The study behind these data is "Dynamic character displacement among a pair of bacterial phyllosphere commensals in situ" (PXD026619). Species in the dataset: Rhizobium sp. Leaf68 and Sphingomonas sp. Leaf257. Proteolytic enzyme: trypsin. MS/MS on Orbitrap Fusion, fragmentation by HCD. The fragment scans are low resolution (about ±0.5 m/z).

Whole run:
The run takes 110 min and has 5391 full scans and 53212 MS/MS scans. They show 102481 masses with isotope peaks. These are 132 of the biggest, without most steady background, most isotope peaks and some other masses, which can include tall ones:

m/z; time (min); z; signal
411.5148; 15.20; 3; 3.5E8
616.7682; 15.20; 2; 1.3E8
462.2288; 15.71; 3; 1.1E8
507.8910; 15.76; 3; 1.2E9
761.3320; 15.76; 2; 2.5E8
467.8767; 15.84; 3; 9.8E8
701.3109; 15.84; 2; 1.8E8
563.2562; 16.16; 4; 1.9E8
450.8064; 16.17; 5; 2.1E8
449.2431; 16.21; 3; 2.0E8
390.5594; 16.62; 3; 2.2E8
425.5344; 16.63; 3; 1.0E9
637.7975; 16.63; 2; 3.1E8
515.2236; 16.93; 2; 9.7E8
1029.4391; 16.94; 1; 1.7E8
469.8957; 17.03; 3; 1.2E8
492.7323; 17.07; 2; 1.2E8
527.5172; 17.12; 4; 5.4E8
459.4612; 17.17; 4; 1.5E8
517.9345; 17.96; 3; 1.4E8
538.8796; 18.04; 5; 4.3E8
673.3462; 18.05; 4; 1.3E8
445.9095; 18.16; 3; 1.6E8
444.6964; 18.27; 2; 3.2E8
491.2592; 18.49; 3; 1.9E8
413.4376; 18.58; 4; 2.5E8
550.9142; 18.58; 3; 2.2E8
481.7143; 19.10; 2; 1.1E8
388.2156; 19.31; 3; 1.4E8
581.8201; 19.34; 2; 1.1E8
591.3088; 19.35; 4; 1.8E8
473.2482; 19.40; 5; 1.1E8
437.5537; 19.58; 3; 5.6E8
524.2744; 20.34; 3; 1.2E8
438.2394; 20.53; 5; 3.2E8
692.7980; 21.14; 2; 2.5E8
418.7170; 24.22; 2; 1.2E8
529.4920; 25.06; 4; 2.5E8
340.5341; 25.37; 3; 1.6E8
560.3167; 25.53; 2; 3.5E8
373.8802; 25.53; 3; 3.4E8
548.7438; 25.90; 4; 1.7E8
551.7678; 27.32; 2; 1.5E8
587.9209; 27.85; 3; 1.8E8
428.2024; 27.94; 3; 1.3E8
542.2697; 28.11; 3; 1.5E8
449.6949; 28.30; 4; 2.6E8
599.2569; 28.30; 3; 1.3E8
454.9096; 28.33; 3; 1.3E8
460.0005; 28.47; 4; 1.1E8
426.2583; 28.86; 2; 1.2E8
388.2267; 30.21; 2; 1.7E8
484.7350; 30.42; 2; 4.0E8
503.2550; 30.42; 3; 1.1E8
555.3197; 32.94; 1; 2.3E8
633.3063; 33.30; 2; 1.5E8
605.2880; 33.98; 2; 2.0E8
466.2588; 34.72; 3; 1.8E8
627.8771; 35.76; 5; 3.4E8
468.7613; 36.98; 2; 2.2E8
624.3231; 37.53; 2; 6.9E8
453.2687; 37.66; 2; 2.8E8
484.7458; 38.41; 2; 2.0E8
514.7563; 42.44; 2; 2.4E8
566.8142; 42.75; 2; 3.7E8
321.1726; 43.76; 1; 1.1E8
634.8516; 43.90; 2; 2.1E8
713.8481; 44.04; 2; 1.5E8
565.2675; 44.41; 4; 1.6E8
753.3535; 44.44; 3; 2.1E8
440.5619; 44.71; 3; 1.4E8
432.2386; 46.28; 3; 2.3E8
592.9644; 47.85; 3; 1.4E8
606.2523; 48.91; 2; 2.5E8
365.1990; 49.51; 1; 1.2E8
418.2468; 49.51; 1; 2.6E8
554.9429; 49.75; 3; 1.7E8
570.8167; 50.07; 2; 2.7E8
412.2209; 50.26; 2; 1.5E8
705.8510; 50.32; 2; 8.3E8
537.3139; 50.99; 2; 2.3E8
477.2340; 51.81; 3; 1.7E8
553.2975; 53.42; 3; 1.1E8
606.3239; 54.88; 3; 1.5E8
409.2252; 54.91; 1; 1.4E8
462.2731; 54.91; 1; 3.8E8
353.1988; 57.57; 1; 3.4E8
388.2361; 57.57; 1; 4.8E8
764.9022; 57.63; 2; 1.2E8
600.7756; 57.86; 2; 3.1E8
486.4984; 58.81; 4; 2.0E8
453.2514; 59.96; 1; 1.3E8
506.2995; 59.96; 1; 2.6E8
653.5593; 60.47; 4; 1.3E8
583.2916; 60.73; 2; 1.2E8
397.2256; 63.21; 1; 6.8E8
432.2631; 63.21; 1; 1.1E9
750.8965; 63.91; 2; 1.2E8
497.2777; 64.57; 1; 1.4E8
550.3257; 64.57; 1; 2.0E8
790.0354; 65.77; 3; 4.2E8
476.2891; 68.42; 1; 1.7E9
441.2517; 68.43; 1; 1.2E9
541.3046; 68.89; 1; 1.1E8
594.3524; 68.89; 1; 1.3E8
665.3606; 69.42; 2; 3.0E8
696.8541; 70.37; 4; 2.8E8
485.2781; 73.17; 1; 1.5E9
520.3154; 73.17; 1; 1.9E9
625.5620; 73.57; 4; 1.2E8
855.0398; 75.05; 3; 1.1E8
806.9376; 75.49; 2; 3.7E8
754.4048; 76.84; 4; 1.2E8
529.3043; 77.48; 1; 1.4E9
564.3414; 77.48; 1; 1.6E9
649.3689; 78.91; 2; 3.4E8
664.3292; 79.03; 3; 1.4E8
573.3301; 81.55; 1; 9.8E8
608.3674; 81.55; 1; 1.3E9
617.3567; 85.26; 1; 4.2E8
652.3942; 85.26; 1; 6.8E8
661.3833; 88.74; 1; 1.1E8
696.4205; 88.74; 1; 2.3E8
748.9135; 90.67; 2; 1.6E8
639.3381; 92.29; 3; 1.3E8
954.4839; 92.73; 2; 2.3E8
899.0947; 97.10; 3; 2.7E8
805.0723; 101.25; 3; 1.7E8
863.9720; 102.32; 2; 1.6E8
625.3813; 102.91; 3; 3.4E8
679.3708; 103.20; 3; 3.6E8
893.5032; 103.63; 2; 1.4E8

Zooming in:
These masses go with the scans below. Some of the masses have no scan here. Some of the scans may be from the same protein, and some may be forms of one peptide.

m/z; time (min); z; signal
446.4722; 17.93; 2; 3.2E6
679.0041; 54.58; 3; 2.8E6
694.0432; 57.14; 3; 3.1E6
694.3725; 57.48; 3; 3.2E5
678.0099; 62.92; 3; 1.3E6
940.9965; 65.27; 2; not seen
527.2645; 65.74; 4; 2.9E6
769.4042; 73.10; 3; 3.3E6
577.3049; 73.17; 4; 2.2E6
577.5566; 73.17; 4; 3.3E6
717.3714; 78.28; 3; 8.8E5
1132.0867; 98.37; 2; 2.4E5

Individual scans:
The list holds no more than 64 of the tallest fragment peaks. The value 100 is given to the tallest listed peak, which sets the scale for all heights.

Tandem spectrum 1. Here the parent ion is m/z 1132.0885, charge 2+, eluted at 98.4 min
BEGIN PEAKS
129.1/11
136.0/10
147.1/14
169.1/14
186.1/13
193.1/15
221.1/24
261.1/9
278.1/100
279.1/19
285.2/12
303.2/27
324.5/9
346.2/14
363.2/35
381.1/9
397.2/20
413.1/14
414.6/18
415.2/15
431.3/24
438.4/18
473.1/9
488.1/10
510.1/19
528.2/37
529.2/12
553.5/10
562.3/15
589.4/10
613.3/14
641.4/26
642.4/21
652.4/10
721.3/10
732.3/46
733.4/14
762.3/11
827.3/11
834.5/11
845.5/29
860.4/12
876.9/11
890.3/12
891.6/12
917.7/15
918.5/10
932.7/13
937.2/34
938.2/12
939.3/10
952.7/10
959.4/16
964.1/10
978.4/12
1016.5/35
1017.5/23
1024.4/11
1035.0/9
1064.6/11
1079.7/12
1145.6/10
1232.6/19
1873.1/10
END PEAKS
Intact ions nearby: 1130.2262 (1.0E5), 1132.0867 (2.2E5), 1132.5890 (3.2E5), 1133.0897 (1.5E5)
Putative IDs: {"GYGLPTSELISEGNIGLMQGVK": "firm"}
From: RNA polymerase sigma factor RpoH (rpoH, A0A147IML1, Sphingomonas sanguinis)
Annotation: 278.1 (b_3), 732.3 (y_7), 363.2 (a_4), 1016.5 (y_10), 937.2 (y_18²⁺), 845.5 (y_8), 303.2 (y_3), 431.3 (y_4), 221.1 (b_2), 1017.5 (y_10 13C), 1232.6 (y_12), 959.4 (y_9), 193.1 (a_2), 562.3 (y_5), 147.1 (y_1), 733.4 (y_7 13C), 285.2 (y_3-H2O), 129.1 (y_1-H2O), 1873.1 (y_18), 488.1 (b_5), 589.4 (b_6), 136.0 (imm(Y)), 1145.6 (y_11), 261.1 (b_3-NH3)

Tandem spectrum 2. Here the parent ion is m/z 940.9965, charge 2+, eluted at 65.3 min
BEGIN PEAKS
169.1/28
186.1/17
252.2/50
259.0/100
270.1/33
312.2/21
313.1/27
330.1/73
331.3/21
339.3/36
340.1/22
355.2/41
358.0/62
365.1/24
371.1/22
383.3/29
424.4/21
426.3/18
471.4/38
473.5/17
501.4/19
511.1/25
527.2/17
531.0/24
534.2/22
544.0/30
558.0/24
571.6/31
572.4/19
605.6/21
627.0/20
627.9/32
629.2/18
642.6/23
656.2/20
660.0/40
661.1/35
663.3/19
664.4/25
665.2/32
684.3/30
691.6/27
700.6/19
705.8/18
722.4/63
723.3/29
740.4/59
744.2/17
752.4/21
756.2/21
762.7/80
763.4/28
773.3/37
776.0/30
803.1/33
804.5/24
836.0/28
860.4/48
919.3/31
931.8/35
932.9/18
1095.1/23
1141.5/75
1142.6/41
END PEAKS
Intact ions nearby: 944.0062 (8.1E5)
Putative IDs: {"GSNVPATIPALGGEQSLNR": "good"}
From: RNA polymerase sigma factor RpoH (rpoH, A0A147IML1, Sphingomonas sanguinis)
Annotation: 259.0 (b_3), 762.7 (y_15²⁺), 1141.5 (y_11), 722.4 (b_8-H2O), 358.0 (b_4), 740.4 (b_8), 860.4 (y_8), 1142.6 (y_11 13C), 931.8 (parent-H2O²⁺), 803.1 (y_7), 627.9 (y_12²⁺), 571.6 (y_11²⁺), 627.0 (b_7)

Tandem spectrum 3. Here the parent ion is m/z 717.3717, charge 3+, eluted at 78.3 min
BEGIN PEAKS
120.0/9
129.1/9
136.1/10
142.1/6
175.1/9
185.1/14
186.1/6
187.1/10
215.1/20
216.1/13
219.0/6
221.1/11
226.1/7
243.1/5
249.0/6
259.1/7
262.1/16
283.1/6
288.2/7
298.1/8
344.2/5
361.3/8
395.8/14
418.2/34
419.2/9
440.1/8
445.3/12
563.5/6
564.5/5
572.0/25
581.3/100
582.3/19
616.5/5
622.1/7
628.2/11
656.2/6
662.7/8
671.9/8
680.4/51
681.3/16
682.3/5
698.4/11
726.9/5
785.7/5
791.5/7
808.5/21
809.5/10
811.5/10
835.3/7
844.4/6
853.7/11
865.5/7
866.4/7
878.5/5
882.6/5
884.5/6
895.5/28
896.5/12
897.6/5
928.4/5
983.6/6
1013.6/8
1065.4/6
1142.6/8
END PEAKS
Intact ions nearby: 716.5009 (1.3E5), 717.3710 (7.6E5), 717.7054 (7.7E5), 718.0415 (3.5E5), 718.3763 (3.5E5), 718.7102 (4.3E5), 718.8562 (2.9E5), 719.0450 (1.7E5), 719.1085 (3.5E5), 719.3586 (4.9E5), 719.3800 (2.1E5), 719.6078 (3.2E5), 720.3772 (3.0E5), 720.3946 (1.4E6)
Putative IDs: {"LTDDPKTLEELSQVYGVSR": "firm"}
From: RNA polymerase sigma factor RpoH (rpoH, A0A147IML1, Sphingomonas sanguinis)
Annotation: 581.3 (y_5), 680.4 (y_6), 418.2 (y_4), 895.5 (y_8), 572.0 (b_10²⁺), 808.5 (y_7), 215.1 (b_2), 582.3 (y_5 13C), 681.3 (y_6 13C), 262.1 (y_2), 896.5 (y_8 13C), 445.3 (b_4), 628.2 (b_11²⁺), 853.7 (y_15²⁺), 187.1 (a_2), 809.5 (y_7 13C), 136.1 (imm(Y)), 419.2 (y_4 13C), 175.1 (y_1), 671.9 (b_12²⁺), 1013.6 (b_9), 361.3 (y_3), 1142.6 (b_10), 791.5 (y_7-NH3), 866.4 (b_8-H2O), 844.4 (y_15-H2O²⁺), 884.5 (b_8), 726.9 (b_13-H2O²⁺), 878.5 (y_8-NH3), 344.2 (y_3-NH3)

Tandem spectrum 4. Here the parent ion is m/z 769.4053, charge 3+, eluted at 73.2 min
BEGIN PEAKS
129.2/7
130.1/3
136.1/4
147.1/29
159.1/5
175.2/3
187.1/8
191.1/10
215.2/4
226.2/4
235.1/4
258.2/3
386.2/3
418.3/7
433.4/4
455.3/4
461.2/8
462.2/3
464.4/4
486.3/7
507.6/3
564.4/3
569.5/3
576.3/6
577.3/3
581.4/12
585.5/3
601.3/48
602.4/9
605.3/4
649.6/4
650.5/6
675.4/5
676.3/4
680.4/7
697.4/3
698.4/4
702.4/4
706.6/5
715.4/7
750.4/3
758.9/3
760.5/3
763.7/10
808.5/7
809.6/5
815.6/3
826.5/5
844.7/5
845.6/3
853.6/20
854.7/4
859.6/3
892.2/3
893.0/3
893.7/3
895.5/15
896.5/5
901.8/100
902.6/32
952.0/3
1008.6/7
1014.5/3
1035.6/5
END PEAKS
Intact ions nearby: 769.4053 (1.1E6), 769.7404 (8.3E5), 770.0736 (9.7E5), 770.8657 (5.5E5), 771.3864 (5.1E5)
Relative to scan 3, the neutral mass is about 156.10 Da heavier. Recurring here: scan 3's y_1, y_4, y_5, y_8 and y_15²⁺. Shifted by that mass, divided by the ion's charge: that scan's b_4 to 601.3 (b_5 here), b_11²⁺ to 706.6 (b_12²⁺ here).
Putative IDs: {"RLTDDPKTLEELSQVYGVSR": "firm"}
From: RNA polymerase sigma factor RpoH (rpoH, A0A147IML1, Sphingomonas sanguinis)
Annotation: 601.3 (b_5), 853.6 (y_15²⁺), 895.5 (y_8), 581.4 (y_5), 763.7 (parent-H2O³⁺), 602.4 (b_5 13C), 486.3 (b_4), 418.3 (y_4), 1008.6 (y_9), 129.2 (a_1), 826.5 (b_7), 896.5 (y_8 13C), 706.6 (b_12²⁺), 136.1 (imm(Y)), 698.4 (b_6), 585.5 (b_10²⁺), 175.2 (y_1)

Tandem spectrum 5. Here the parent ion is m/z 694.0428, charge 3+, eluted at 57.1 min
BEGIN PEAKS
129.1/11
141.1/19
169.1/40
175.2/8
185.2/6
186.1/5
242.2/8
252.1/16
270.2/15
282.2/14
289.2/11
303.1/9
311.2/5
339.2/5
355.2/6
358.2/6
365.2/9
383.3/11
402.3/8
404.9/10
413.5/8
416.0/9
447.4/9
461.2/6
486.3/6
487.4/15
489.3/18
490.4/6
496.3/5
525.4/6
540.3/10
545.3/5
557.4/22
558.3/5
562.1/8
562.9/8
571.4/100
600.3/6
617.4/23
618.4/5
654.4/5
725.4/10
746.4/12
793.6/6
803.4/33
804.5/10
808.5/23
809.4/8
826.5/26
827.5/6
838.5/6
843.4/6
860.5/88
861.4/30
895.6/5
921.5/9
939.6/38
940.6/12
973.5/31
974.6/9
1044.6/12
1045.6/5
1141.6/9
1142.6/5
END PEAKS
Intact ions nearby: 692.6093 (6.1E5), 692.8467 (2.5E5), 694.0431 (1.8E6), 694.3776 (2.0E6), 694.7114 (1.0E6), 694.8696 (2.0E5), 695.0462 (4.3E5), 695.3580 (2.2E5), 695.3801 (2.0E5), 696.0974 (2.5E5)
Compared with scan 2, the neutral mass is about 199.13 Da heavier. The peaks in common include scan 2's y_7, y_8, y_11 and y_11²⁺. Shifted by that mass: that scan's b_4 to 557.4 (b_6 here), b_7 to 826.5 (b_9 here), b_8 to 939.6 (b_10 here).
Putative IDs: {"AKGSNVPATIPALGGEQSLNR": "firm"}
From: RNA polymerase sigma factor RpoH (rpoH, A0A147IML1, Sphingomonas sanguinis)
Annotation: 571.4 (y_11²⁺), 860.5 (y_8), 939.6 (b_10), 803.4 (y_7), 973.5 (y_9), 861.4 (y_8 13C), 826.5 (b_9), 617.4 (y_5), 808.5 (b_9-H2O), 557.4 (b_6), 489.3 (y_4), 487.4 (y_9²⁺), 1044.6 (y_10), 746.4 (y_6), 940.6 (b_10 13C), 129.1 (b_3²⁺), 289.2 (y_2), 725.4 (b_8), 804.5 (y_7 13C), 540.3 (b_6-NH3), 1141.6 (y_11), 974.6 (y_9 13C), 921.5 (b_10-H2O), 402.3 (y_3), 175.2 (y_1), 827.5 (b_9 13C), 490.4 (y_4 13C), 600.3 (y_5-NH3), 843.4 (y_8-NH3), 654.4 (b_7), 558.3 (b_6 13C), 545.3 (b_12-H2O²⁺), 618.4 (y_5 13C), 1142.6 (y_11 13C), 1045.6 (y_10 13C)

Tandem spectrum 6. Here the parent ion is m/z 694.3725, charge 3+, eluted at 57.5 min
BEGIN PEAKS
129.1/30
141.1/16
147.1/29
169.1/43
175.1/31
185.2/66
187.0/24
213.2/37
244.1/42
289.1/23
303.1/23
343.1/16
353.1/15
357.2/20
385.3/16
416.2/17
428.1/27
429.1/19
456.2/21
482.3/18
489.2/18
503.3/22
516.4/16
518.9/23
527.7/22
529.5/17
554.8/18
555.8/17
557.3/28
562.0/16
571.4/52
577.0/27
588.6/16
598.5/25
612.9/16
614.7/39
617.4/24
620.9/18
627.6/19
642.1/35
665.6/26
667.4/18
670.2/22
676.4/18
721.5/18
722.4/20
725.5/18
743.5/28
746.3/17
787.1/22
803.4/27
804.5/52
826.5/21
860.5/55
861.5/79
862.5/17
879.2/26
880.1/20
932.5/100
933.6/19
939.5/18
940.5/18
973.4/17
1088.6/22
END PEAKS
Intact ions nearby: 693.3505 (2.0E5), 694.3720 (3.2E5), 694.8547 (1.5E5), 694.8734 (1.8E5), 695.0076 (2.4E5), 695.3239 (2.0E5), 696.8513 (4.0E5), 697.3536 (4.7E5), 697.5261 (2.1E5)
Putative IDs: {"AKGSNVPATIPALGGEQSLNR at M+1": "fair", "AKGSN[+0.9840]VPATIPALGGEQSLNR": "speculative"}
From: RNA polymerase sigma factor RpoH (rpoH, A0A147IML1, Sphingomonas sanguinis)
Annotation under the best match: 860.5 (y_8), 571.4 (y_11²⁺), 175.1 (y_1), 129.1 (b_3²⁺), 557.3 (b_6), 803.4 (y_7), 617.4 (y_5), 518.9 (b_11²⁺), 289.1 (y_2), 826.5 (b_9), 725.5 (b_8), 554.8 (b_12²⁺), 939.5 (b_10), 489.2 (y_4), 746.3 (y_6), 973.4 (y_9)

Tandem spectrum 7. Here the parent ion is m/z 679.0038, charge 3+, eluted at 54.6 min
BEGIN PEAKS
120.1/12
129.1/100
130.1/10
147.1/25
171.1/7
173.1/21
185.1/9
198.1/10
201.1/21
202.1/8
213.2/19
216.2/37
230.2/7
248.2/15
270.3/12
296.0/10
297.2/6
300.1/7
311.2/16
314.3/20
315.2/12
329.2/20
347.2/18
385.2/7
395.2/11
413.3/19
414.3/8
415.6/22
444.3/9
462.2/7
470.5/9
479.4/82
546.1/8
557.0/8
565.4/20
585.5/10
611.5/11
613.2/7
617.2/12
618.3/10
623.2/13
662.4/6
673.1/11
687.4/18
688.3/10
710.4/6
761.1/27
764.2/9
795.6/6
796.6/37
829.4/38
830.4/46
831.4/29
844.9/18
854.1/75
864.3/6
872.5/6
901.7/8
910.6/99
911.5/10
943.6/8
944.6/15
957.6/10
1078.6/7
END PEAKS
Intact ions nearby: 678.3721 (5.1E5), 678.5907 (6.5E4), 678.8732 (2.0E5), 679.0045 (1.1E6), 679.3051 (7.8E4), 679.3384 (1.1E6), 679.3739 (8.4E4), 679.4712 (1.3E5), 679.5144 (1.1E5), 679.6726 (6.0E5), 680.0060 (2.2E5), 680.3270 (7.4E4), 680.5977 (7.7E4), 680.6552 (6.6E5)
Putative IDs: {"SKLDAFEDGDLRPEDVTK": "firm"}
From: RNA polymerase sigma factor RpoH (rpoH, A0A147IML1, Sphingomonas sanguinis)
Annotation: 129.1 (y_1-H2O), 910.6 (y_16²⁺), 479.4 (y_8²⁺), 854.1 (y_15²⁺), 796.6 (y_14²⁺), 216.2 (b_2), 761.1 (y_13²⁺), 147.1 (y_1), 415.6 (y_11³⁺), 329.2 (b_3), 565.4 (y_10²⁺), 844.9 (b_15²⁺ or y_15-H2O²⁺), 347.2 (y_3), 687.4 (y_12²⁺), 311.2 (b_3-H2O), 248.2 (y_2), 623.2 (y_11²⁺), 120.1 (imm(F)), 673.1 (parent-H2O³⁺), 198.1 (b_2-H2O), 957.6 (y_8), 444.3 (b_4), 1078.6 (b_10), 230.2 (y_2-H2O), 462.2 (y_4), 662.4 (b_6)

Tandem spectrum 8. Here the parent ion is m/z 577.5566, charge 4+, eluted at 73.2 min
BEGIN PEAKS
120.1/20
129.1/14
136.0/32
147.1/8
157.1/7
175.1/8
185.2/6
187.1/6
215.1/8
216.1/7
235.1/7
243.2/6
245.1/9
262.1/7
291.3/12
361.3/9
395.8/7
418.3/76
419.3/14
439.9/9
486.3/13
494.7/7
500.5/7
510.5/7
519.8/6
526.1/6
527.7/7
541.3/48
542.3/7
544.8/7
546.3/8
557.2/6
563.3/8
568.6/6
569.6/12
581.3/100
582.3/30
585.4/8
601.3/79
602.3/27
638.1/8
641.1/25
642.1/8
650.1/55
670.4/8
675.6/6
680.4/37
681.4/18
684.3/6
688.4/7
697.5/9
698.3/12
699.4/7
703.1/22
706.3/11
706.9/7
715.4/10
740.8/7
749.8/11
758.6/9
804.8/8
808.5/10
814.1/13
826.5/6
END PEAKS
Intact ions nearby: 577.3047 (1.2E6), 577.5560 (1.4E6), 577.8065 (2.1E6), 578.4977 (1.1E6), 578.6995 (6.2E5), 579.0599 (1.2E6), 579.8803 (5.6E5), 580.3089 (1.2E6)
Putative IDs: {"RLTDDPKTLEELSQVYGVSR at M+1": "firm"}
From: RNA polymerase sigma factor RpoH (rpoH, A0A147IML1, Sphingomonas sanguinis)
Annotation: 581.3 (y_5), 601.3 (b_5), 418.3 (y_4), 650.1 (b_11²⁺), 680.4 (y_6), 136.0 (imm(Y)), 582.3 (y_5 13C), 602.3 (b_5 13C), 681.4 (y_6 13C), 419.3 (y_4 13C), 129.1 (a_1), 814.1 (b_14²⁺), 486.3 (b_4), 698.3 (b_6), 569.6 (y_10²⁺ or y_15³⁺), 291.3 (y_5²⁺), 706.3 (b_12²⁺), 749.8 (b_13²⁺), 808.5 (y_7), 361.3 (y_3), 697.5 (b_12-H2O²⁺), 245.1 (y_2-NH3), 563.3 (y_5-H2O), 585.4 (b_10²⁺), 670.4 (a_6), 175.1 (y_1), 262.1 (y_2), 699.4 (b_6 13C), 157.1 (y_1-H2O), 826.5 (b_7)

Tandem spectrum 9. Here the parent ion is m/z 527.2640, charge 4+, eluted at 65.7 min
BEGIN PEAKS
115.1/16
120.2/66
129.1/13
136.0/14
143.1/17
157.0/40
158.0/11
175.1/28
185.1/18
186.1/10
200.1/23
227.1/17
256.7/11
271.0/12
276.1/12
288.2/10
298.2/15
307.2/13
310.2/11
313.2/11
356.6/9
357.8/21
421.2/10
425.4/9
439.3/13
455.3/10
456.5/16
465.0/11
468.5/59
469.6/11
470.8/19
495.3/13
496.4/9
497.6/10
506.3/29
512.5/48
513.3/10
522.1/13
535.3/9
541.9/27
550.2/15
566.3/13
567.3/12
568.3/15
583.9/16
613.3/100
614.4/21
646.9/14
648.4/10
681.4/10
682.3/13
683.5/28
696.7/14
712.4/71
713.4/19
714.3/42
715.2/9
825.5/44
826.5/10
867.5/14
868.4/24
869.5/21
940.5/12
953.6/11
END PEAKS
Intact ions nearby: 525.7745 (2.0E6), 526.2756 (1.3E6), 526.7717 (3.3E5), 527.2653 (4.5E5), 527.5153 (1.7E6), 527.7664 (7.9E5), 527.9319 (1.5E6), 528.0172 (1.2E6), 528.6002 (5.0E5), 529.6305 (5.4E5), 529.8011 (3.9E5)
Putative IDs: {"FQEHGDPEAAAQLVTSHLR": "firm"}
From: RNA polymerase sigma factor RpoH (rpoH, A0A147IML1, Sphingomonas sanguinis)
Annotation: 613.3 (y_5), 712.4 (y_6), 120.2 (imm(F)), 512.5 (y_9²⁺ or y_4), 825.5 (y_7), 714.3 (b_6), 157.0 (y_1-H2O), 506.3 (b_9²⁺), 175.1 (y_1), 541.9 (b_10²⁺), 357.8 (b_6²⁺), 614.4 (y_5 13C), 470.8 (b_8²⁺), 713.4 (y_6 13C), 583.9 (y_11²⁺), 568.3 (b_11-H2O²⁺ or y_16³⁺), 307.2 (y_5²⁺), 495.3 (y_4-NH3), 940.5 (b_8), 276.1 (b_2), 953.6 (y_8), 256.7 (y_4²⁺), 648.4 (y_12²⁺), 826.5 (y_7 13C), 288.2 (y_2), 715.2 (b_6 13C), 425.4 (y_3)

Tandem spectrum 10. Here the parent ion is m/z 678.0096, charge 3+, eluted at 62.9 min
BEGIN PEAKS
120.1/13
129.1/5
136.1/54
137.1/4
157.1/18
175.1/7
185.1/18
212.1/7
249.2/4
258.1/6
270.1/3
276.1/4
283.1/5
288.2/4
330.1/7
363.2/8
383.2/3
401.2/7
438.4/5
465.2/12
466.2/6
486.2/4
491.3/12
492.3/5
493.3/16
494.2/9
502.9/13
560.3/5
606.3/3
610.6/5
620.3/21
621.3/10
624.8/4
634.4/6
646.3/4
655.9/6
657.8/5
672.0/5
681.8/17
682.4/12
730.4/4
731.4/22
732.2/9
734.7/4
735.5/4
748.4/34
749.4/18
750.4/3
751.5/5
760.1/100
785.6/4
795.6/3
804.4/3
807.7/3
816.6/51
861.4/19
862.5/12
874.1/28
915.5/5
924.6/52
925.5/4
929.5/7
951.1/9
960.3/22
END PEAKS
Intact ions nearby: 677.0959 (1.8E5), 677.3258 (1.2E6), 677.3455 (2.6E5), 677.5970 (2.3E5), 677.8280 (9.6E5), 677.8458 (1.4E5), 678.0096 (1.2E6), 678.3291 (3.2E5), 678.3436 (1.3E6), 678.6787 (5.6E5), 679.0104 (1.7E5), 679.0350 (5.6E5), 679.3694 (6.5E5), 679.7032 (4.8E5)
Putative IDs: {"IATDLGVNEDEVISMNRR": "firm"}
From: RNA polymerase sigma factor RpoH (rpoH, A0A147IML1, Sphingomonas sanguinis)
Annotation: 760.1 (y_13²⁺), 924.6 (y_16²⁺), 816.6 (y_14²⁺), 874.1 (y_15²⁺), 960.3 (y_17²⁺), 731.4 (y_12²⁺), 185.1 (b_2), 157.1 (a_2 or y_1-H2O), 681.8 (y_11²⁺), 502.9 (y_8²⁺), 951.1 (y_17-H2O²⁺), 401.2 (b_4), 929.5 (b_17²⁺), 175.1 (y_1), 560.3 (y_9²⁺), 624.8 (y_10²⁺), 646.3 (y_5-NH3), 383.2 (b_4-H2O)

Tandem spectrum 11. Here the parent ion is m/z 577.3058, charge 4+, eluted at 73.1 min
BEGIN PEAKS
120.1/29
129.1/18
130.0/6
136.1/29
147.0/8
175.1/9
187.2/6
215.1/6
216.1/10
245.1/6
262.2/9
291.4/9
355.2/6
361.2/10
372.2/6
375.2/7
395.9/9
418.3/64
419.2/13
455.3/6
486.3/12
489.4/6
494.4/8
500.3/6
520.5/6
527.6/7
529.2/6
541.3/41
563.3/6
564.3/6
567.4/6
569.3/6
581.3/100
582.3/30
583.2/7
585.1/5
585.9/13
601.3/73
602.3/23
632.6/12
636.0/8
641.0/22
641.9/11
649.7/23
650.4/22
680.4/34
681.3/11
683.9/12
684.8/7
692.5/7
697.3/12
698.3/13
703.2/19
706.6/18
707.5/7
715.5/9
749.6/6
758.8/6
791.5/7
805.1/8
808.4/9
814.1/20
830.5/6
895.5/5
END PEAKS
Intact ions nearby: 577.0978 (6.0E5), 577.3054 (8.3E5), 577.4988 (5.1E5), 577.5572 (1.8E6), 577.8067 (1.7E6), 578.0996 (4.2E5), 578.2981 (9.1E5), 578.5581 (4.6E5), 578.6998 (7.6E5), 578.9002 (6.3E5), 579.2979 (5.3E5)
The same neutral mass as scan 4, at another charge and at about the same time. Shared peaks include that scan's b_4, b_5, b_6, b_12²⁺, y_1, y_4, y_5 and y_8.
Putative IDs: {"RLTDDPKTLEELSQVYGVSR": "firm"}
From: RNA polymerase sigma factor RpoH (rpoH, A0A147IML1, Sphingomonas sanguinis)
Annotation: 581.3 (y_5), 601.3 (b_5), 418.3 (y_4), 680.4 (y_6), 582.3 (y_5 13C), 136.1 (imm(Y)), 602.3 (b_5 13C), 649.7 (b_17³⁺ or b_11²⁺), 641.0 (b_11-H2O²⁺), 814.1 (b_14²⁺), 129.1 (a_1), 706.6 (b_12²⁺), 698.3 (b_6), 419.2 (y_4 13C), 486.3 (b_4), 361.2 (y_3), 291.4 (y_5²⁺), 175.1 (y_1), 262.2 (y_2), 808.4 (y_7), 791.5 (y_7-NH3), 563.3 (y_5-H2O), 245.1 (y_2-NH3), 895.5 (y_8)

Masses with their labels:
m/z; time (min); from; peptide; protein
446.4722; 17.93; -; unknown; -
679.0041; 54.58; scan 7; SKLDAFEDGDLRPEDVTK; rpoH
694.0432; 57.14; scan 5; AKGSNVPATIPALGGEQSLNR; rpoH
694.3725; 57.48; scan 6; AKGSNVPATIPALGGEQSLNR at M+1 (uncertain); rpoH
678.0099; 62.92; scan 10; IATDLGVNEDEVISMNRR; rpoH
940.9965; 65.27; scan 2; GSNVPATIPALGGEQSLNR; rpoH
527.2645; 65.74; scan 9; FQEHGDPEAAAQLVTSHLR; rpoH
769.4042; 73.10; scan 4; RLTDDPKTLEELSQVYGVSR; rpoH
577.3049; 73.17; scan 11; RLTDDPKTLEELSQVYGVSR; rpoH
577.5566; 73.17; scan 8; RLTDDPKTLEELSQVYGVSR at M+1; rpoH
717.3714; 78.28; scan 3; LTDDPKTLEELSQVYGVSR; rpoH
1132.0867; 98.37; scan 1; GYGLPTSELISEGNIGLMQGVK; rpoH

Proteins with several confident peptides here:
- Scans 1, 2, 3, 4, 5, 6, 7, 8, 9, 10 and 11: 8 peptides of RNA polymerase sigma factor RpoH (rpoH, A0A147IML1, Sphingomonas sanguinis). These scans cover residues 2-22, 45-63, 74-95, 148-183 and 251-270 of its 301 residues.